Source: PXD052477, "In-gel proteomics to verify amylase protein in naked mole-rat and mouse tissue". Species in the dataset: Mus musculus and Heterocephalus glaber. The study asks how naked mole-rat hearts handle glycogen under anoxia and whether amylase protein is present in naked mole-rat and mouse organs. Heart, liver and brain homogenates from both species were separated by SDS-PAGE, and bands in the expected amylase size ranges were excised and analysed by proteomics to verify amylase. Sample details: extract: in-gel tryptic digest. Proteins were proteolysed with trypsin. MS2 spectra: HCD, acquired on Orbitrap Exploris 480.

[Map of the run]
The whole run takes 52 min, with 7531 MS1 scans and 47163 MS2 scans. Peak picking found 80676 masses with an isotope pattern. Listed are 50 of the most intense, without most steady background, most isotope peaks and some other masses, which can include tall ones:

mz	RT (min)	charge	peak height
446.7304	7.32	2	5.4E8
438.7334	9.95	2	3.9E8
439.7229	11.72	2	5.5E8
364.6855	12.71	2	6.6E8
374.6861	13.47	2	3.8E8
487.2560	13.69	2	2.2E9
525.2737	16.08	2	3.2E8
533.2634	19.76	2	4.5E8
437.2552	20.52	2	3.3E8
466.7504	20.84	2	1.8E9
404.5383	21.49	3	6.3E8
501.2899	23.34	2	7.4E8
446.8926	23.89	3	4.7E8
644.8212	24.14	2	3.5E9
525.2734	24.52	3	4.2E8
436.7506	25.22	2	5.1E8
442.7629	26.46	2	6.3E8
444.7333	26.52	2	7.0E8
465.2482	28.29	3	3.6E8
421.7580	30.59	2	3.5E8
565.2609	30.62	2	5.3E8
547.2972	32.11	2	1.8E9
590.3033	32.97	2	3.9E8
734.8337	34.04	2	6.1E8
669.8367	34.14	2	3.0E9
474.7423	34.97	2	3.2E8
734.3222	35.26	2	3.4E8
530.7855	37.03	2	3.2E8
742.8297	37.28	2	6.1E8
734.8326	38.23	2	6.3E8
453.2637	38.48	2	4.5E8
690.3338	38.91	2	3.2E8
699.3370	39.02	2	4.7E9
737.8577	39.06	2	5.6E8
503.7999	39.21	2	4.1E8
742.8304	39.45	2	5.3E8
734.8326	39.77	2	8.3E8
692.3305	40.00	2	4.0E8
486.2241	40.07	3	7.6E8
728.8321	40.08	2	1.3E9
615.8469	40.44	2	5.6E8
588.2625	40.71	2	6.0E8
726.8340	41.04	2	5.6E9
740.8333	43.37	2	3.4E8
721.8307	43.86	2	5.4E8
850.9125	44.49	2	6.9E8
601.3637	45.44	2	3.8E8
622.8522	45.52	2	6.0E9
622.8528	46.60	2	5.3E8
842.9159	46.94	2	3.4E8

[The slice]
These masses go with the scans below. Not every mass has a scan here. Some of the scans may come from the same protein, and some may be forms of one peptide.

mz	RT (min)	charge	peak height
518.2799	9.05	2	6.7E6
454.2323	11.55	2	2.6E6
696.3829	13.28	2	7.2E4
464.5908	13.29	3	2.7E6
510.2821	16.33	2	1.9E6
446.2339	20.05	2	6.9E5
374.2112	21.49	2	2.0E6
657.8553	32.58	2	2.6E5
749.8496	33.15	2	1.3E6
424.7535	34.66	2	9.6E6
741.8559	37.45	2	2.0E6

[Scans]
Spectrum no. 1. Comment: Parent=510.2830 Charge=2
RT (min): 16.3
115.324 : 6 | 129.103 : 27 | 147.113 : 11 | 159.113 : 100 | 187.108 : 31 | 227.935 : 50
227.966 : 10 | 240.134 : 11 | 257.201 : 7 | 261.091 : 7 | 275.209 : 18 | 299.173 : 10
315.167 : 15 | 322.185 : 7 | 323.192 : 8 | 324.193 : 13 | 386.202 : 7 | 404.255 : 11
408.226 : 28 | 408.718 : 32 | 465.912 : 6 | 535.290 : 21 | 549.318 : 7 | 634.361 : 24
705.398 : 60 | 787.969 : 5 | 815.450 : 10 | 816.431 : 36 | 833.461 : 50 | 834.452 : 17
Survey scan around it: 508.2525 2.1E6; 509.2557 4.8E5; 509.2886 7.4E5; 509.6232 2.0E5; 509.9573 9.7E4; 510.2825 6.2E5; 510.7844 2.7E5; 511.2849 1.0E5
Suggested sequence: SVQAVMEKK 99%
Protein: Delta(3,5)-Delta(2,4)-dienoyl-CoA isomerase, mitochondrial (ECH1, A0A0P6JFN3, Heterocephalus glaber)
Ions assigned: 147.113 y1, 275.209 y2, 404.255 y3, 535.290 y4, 634.361 y5, 705.398 y6, 833.461 y7, 187.108 b2, 315.167 b3, 386.202 b4, 129.103 y1-H2O, 815.450 y7-H2O, 816.431 y7-NH3, 408.226 y7-H2O++, 408.718 y7-NH3++, 159.113 a2, 261.091 int. ME, 299.173 int. VQA

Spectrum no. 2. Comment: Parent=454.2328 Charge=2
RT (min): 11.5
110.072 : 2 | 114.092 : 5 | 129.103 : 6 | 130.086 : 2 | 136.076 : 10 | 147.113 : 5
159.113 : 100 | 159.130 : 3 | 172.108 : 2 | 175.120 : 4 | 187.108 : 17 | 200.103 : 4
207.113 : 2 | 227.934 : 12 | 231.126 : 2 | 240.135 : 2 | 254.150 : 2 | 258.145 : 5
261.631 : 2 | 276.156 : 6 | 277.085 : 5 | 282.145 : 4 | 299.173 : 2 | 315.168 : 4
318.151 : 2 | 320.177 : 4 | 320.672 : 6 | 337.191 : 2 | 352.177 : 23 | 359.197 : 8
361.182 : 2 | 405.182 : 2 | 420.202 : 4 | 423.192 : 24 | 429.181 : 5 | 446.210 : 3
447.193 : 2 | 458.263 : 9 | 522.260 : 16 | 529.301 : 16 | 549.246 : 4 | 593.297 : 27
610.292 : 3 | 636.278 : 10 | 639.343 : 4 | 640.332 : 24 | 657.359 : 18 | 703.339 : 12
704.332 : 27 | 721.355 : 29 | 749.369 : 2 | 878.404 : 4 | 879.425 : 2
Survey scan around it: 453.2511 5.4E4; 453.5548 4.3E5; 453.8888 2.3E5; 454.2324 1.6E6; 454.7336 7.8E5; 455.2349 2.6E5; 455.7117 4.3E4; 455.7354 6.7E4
Compared with scan 1, the neutral mass is about 112.10 Da lighter. Shared peaks include that scan's b2, b3 and y1. Moved by the same mass: scan 1's y4 to 423.192 (y3 here), y5 to 522.260 (y4 here), y6 to 593.297 (y5 here), y7 to 721.355 (y6 here).
Suggested sequence: SVQAVM[Oxidation]EK 99%
Protein: Delta(3,5)-Delta(2,4)-dienoyl-CoA isomerase, mitochondrial (ECH1, A0A0P6JFN3, Heterocephalus glaber)
Ions assigned: 147.113 y1, 276.156 y2, 423.192 y3, 522.260 y4, 261.631 y4++, 593.297 y5, 721.355 y6, 361.182 y6++, 187.108 b2, 315.168 b3, 129.103 y1-H2O, 130.086 y1-NH3, 258.145 y2-H2O, 405.182 y3-H2O, 458.263 y4-CH4SO, 529.301 y5-CH4SO, 657.359 y6-CH4SO, 703.339 y6-H2O, 704.332 y6-NH3, 352.177 y6-H2O++, 159.113 a2, 172.108 int. QA-CO, 200.103 int. QA, 277.085 int. M[Oxidation]E, 299.173 int. VQA, 318.151 int. AVM[Oxidation], 446.210 int. QAVM[Oxidation], 447.193 int. AVM[Oxidation]E
Looks chimeric with: NTKHEISEMNR [z=3] - 175.120 y1, 420.202 y3, 549.246 y4, 610.292 b5, 636.278 y5, 878.404 y7

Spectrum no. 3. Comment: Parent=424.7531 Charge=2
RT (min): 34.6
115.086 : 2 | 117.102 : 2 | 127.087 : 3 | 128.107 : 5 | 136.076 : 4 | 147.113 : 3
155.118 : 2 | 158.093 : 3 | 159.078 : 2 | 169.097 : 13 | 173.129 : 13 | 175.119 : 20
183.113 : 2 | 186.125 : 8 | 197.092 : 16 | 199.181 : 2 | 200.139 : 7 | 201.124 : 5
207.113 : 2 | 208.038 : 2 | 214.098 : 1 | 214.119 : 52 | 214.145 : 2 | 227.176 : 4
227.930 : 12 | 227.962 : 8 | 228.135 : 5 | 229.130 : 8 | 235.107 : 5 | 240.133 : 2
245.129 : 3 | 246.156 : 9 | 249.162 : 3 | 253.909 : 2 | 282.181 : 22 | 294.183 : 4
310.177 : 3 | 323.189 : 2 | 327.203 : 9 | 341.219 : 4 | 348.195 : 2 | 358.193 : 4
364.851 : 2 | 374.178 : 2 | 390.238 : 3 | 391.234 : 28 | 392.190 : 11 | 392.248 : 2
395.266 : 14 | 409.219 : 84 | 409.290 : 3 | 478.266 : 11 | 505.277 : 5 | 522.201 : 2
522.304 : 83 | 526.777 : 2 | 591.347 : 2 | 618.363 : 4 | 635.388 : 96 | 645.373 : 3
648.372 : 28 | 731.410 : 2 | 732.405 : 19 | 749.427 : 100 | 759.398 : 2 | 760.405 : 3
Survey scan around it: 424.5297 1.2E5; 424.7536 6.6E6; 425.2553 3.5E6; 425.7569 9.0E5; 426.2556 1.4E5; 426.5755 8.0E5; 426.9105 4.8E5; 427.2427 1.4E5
Suggested sequence: VNLLYAR 99%
Protein: Delta(3,5)-Delta(2,4)-dienoyl-CoA isomerase, mitochondrial (ECH1, A0A0P6JFN3, Heterocephalus glaber)
Ions assigned: 175.119 y1, 246.156 y2, 409.219 y3, 522.304 y4, 635.388 y5, 749.427 y6, 214.119 b2, 327.203 b3, 158.093 y1-NH3, 229.130 y2-NH3, 392.190 y3-NH3, 505.277 y4-NH3, 618.363 y5-NH3, 732.405 y6-NH3, 197.092 b2-NH3, 310.177 b3-NH3, 186.125 a2, 199.181 int. LL-CO, 200.139 int. NL-CO, 207.113 int. YA-CO, 227.176 int. LL, 228.135 int. NL, 235.107 int. YA, 341.219 int. NLL, 348.195 int. LYA, 390.238 int. LLY, 136.076 imm(Y)
Looks chimeric with: VTGLSPFK [z=2] - 147.113 y1, 201.124 b2, 294.183 y2, 391.234 y3, 478.266 y4, 591.347 y5, 648.372 y6

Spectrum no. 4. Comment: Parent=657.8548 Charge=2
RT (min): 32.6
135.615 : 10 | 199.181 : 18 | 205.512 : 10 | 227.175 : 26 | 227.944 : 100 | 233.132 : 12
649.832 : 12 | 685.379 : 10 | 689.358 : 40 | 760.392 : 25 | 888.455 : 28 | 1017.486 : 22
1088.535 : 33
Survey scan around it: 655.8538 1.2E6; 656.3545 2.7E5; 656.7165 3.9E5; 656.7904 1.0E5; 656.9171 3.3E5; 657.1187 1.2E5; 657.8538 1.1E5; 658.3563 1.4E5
Suggested sequence: LLAEQAGSLAGER 90%
Protein: Inositol-tetrakisphosphate 1-kinase (ITPK1, A0A0P6J9E1, Heterocephalus glaber)
Ions assigned: 689.358 y7, 760.392 y8, 888.455 y9, 1017.486 y10, 1088.535 y11, 227.175 b2, 199.181 a2

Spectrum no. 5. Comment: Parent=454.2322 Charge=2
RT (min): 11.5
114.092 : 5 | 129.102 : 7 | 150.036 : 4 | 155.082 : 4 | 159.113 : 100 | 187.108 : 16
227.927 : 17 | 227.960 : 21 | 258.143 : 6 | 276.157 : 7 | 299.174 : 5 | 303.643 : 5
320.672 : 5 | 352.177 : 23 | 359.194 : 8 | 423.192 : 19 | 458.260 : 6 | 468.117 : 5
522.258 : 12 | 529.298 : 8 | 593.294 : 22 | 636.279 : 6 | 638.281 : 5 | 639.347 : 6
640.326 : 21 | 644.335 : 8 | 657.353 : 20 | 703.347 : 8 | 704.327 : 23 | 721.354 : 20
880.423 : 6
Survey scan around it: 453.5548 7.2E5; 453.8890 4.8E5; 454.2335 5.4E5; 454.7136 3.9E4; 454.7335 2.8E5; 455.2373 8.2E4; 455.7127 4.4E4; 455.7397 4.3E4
Same precursor as scan 2 and at about the same time. The peaks in common include scan 2's b2, y2, y3, y4, y5 and y6.
Suggested sequence: SVQAVM[Oxidation]EK 99%
Protein: Delta(3,5)-Delta(2,4)-dienoyl-CoA isomerase, mitochondrial (ECH1, A0A0P6JFN3, Heterocephalus glaber)
Ions assigned: 276.157 y2, 423.192 y3, 522.258 y4, 593.294 y5, 721.354 y6, 187.108 b2, 129.102 y1-H2O, 258.143 y2-H2O, 359.194 y3-CH4SO, 458.260 y4-CH4SO, 529.298 y5-CH4SO, 657.353 y6-CH4SO, 703.347 y6-H2O, 704.327 y6-NH3, 352.177 y6-H2O++, 159.113 a2, 299.174 int. VQA

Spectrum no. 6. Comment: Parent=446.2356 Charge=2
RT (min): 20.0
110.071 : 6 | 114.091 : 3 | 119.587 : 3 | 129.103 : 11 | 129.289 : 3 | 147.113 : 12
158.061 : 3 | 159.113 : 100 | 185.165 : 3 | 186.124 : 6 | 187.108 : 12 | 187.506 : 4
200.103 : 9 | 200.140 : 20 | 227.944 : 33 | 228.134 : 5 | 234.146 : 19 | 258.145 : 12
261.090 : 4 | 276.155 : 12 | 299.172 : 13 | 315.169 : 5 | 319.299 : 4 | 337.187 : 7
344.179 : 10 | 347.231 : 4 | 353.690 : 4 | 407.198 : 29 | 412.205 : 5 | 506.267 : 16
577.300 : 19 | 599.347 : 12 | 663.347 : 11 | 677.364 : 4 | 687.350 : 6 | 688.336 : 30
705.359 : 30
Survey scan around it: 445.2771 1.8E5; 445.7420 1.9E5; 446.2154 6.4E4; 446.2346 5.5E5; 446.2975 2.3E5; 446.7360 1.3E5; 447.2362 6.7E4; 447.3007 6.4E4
Compared with scan 5, this peptide measures about 15.99 Da lighter. Shared peaks include that scan's b2 and y2. Shifted by that mass: scan 5's y3 to 407.198, y4 to 506.267, y5 to 577.300, y6 to 705.359.
Suggested sequence: SVQAVMEK 99%
Protein: Delta(3,5)-Delta(2,4)-dienoyl-CoA isomerase, mitochondrial (ECH1, A0A0P6JFN3, Heterocephalus glaber)
Ions assigned: 147.113 y1, 276.155 y2, 407.198 y3, 506.267 y4, 577.300 y5, 705.359 y6, 187.108 b2, 315.169 b3, 129.103 y1-H2O, 258.145 y2-H2O, 687.350 y6-H2O, 688.336 y6-NH3, 344.179 y6-H2O++, 159.113 a2, 200.103 int. QA, 200.140 int. VQ-CO, 228.134 int. VQ, 261.090 int. ME, 299.172 int. VQA

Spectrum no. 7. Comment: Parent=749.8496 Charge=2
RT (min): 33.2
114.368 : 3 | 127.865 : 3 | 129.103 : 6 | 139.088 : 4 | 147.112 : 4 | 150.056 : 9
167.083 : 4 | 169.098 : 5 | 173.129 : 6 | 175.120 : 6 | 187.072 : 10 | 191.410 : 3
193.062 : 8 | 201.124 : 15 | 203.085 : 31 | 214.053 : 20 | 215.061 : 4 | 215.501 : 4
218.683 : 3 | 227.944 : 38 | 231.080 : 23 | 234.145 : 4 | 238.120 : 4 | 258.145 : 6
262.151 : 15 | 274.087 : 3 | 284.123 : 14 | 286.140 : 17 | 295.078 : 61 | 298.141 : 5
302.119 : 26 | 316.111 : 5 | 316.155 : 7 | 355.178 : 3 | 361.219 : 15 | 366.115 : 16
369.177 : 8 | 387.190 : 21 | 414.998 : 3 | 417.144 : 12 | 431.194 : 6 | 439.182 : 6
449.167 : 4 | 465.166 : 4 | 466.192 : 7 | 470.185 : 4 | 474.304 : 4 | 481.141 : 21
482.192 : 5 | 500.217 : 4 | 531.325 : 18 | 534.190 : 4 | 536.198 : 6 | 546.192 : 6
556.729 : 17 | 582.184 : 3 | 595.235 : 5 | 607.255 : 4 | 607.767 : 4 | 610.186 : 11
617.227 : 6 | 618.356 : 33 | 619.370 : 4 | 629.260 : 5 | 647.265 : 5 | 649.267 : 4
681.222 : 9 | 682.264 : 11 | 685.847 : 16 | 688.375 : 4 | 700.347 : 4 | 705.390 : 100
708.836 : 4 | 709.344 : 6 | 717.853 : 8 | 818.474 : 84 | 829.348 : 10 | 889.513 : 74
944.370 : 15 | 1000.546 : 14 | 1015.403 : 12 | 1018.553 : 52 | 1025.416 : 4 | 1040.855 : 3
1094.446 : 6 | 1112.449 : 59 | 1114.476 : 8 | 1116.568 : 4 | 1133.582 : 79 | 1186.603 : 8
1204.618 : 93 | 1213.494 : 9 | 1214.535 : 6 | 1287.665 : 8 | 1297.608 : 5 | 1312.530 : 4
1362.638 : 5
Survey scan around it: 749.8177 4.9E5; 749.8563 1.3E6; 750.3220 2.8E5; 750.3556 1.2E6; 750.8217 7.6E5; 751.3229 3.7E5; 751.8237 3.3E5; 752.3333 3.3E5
Suggested sequence: M[Oxidation]M[Oxidation]ADEALSSGLVSR 99%
Protein: Delta(3,5)-Delta(2,4)-dienoyl-CoA isomerase, mitochondrial (ECH1, A0A0P6JFN3, Heterocephalus glaber)
Ions assigned: 175.120 y1, 262.151 y2, 361.219 y3, 474.304 y4, 531.325 y5, 618.356 y6, 705.390 y7, 818.474 y8, 889.513 y9, 1018.553 y10, 1133.582 y11, 1204.618 y12, 295.078 b2, 366.115 b3, 481.141 b4, 610.186 b5, 681.222 b6, 1000.546 y10-H2O, 1186.603 y12-H2O, 231.080 b2-CH4SO, 302.119 b3-CH4SO, 417.144 b4-CH4SO, 617.227 b6-CH4SO, 717.853 precursor-CH4SO++, 173.129 int. LS-CO, 187.072 int. AD, 201.124 int. LS, 258.145 int. SGL, 316.111 int. ADE

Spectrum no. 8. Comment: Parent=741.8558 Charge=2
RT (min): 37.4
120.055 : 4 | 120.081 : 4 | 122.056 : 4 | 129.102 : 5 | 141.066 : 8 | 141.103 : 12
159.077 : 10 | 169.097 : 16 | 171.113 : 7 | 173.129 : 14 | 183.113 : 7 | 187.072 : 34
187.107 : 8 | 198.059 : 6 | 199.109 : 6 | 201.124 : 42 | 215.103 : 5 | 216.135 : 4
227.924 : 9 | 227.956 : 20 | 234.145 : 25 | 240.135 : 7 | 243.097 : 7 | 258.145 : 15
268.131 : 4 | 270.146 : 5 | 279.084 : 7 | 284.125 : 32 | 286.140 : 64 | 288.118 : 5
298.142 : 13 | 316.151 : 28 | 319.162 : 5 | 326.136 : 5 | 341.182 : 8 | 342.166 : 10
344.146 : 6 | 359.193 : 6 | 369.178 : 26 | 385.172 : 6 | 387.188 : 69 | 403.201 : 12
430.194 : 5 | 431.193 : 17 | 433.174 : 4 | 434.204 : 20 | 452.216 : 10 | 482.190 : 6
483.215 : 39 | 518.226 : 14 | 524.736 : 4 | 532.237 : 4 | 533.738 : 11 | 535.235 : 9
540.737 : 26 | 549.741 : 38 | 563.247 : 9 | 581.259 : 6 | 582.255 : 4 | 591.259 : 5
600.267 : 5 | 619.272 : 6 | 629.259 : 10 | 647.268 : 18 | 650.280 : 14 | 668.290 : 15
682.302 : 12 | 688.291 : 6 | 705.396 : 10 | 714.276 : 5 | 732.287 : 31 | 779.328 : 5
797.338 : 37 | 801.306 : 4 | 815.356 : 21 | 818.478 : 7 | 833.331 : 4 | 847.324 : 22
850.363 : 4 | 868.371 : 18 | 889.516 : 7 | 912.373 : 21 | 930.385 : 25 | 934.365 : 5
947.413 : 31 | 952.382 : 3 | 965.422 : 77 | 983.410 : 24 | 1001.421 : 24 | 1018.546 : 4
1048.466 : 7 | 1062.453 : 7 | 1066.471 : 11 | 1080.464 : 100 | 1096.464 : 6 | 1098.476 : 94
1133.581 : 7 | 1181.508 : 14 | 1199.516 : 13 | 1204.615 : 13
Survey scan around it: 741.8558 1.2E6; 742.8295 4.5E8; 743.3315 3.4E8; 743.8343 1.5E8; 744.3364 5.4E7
Compared with scan 7, the neutral mass is about 15.99 Da lighter. The peaks in common include scan 7's y7, y8, y9, y10, y11 and y12. Moved by the same mass: that scan's b2 to 279.084.
Suggested sequence: MM[Oxidation]ADEALSSGLVSR 70%; else M[Oxidation]MADEALSSGLVSR 20%
Protein: Delta(3,5)-Delta(2,4)-dienoyl-CoA isomerase, mitochondrial (ECH1, A0A0P6JFN3, Heterocephalus glaber)
Ions assigned, assuming the first: 705.396 y7, 818.478 y8, 889.516 y9, 1018.546 y10, 1133.581 y11, 1204.615 y12, 279.084 b2, 952.382 b9, 847.324 b8-H2O, 934.365 b9-H2O

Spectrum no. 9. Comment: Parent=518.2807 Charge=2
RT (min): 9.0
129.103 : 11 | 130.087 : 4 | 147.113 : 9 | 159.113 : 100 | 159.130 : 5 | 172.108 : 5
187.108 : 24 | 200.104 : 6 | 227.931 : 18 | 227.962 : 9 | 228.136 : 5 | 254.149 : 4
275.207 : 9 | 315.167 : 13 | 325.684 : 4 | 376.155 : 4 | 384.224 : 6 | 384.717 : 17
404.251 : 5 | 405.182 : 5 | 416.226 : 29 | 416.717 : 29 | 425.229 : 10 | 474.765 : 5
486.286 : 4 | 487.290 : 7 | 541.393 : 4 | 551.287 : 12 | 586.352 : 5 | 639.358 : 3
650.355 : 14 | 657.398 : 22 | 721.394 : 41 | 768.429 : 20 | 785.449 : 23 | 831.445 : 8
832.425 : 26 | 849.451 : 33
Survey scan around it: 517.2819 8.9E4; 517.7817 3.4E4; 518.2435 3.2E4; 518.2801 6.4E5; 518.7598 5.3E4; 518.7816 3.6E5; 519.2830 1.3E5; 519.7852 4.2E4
Compared with scan 1, the neutral mass is about 16.00 Da heavier. The peaks in common include that scan's b2, b3, y1, y2 and y3. Moved by the same mass: that scan's y4 to 551.287, y5 to 650.355, y6 to 721.394, y7 to 849.451.
Suggested sequence: SVQAVM[Oxidation]EKK 99%
Protein: Delta(3,5)-Delta(2,4)-dienoyl-CoA isomerase, mitochondrial (ECH1, A0A0P6JFN3, Heterocephalus glaber)
Ions assigned: 147.113 y1, 275.207 y2, 404.251 y3, 551.287 y4, 650.355 y5, 325.684 y5++, 721.394 y6, 849.451 y7, 425.229 y7++, 474.765 y8++, 187.108 b2, 315.167 b3, 129.103 y1-H2O, 130.087 y1-NH3, 487.290 y4-CH4SO, 657.398 y6-CH4SO, 785.449 y7-CH4SO, 831.445 y7-H2O, 832.425 y7-NH3, 416.226 y7-H2O++, 416.717 y7-NH3++, 159.113 a2, 172.108 int. QA-CO, 200.104 int. QA, 228.136 int. VQ, 376.155 int. VM[Oxidation]E, 405.182 int. M[Oxidation]EK

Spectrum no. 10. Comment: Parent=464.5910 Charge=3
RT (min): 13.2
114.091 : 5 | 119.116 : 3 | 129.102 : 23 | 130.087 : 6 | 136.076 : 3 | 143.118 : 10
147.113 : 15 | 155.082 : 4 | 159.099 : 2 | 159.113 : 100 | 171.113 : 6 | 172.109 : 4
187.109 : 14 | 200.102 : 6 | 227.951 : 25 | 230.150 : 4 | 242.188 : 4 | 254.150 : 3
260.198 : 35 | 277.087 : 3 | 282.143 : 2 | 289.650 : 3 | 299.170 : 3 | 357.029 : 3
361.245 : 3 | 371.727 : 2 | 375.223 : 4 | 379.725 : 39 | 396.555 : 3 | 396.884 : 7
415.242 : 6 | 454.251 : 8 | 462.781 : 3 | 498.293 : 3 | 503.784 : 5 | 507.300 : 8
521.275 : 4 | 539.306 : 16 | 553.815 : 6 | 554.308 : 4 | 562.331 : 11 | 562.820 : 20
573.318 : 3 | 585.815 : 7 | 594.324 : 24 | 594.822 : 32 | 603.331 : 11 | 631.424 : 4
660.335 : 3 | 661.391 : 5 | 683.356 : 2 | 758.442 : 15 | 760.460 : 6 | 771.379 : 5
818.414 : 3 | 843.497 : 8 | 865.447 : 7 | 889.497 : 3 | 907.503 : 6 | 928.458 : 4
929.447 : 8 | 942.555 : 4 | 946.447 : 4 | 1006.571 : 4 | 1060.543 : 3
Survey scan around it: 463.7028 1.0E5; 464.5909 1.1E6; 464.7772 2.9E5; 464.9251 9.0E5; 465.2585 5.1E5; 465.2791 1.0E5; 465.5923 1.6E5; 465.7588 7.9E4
Relative to scan 9, this peptide measures about 356.20 Da heavier. The peaks in common include scan 9's b2 and y1. Moved by the same mass, divided by the ion's charge: that scan's y2 to 631.424 (y5 here), y3 to 760.460 (y6 here), y4 to 907.503 (y7 here), y5 to 1006.571 (y8 here), y5++ to 503.784 (y8++ here).
Suggested sequence: SVQAVM[Oxidation]EKKDLK 99%
Protein: Delta(3,5)-Delta(2,4)-dienoyl-CoA isomerase, mitochondrial (ECH1, A0A0P6JFN3, Heterocephalus glaber)
Ions assigned: 147.113 y1, 260.198 y2, 375.223 y3, 631.424 y5, 760.460 y6, 907.503 y7, 454.251 y7++, 1006.571 y8, 503.784 y8++, 539.306 y9++, 603.331 y10++, 187.109 b2, 129.102 y1-H2O, 130.087 y1-NH3, 242.188 y2-H2O, 371.727 y6-H2O++, 843.497 y7-CH4SO, 889.497 y7-H2O, 594.324 y10-H2O++, 594.822 y10-NH3++, 159.113 a2, 143.118 int. AV-CO, 171.113 int. AV, 172.109 int. QA-CO, 200.102 int. QA, 277.087 int. M[Oxidation]E, 299.170 int. VQA

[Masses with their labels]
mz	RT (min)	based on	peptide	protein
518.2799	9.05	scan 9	SVQAVM[Oxidation]EKK	ECH1
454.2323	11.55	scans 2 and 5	SVQAVM[Oxidation]EK	ECH1
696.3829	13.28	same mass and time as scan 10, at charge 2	SVQAVM[Oxidation]EKKDLK	ECH1
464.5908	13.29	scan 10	SVQAVM[Oxidation]EKKDLK	ECH1
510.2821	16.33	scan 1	SVQAVMEKK	ECH1
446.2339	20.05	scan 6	SVQAVMEK	ECH1
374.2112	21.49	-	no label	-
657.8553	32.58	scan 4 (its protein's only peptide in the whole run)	LLAEQAGSLAGER	ITPK1 (rests on one peptide)
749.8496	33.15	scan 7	M[Oxidation]M[Oxidation]ADEALSSGLVSR	ECH1
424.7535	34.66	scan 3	VNLLYAR	ECH1
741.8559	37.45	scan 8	MM[Oxidation]ADEALSSGLVSR (site uncertain)	ECH1

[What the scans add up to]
- Scans 1, 2, 3, 5, 6, 7, 8, 9 and 10: 5 peptides of Delta(3,5)-Delta(2,4)-dienoyl-CoA isomerase, mitochondrial (ECH1, A0A0P6JFN3, Heterocephalus glaber). These scans cover residues 261-274, 306-312 and 339-350 of its 357 residues.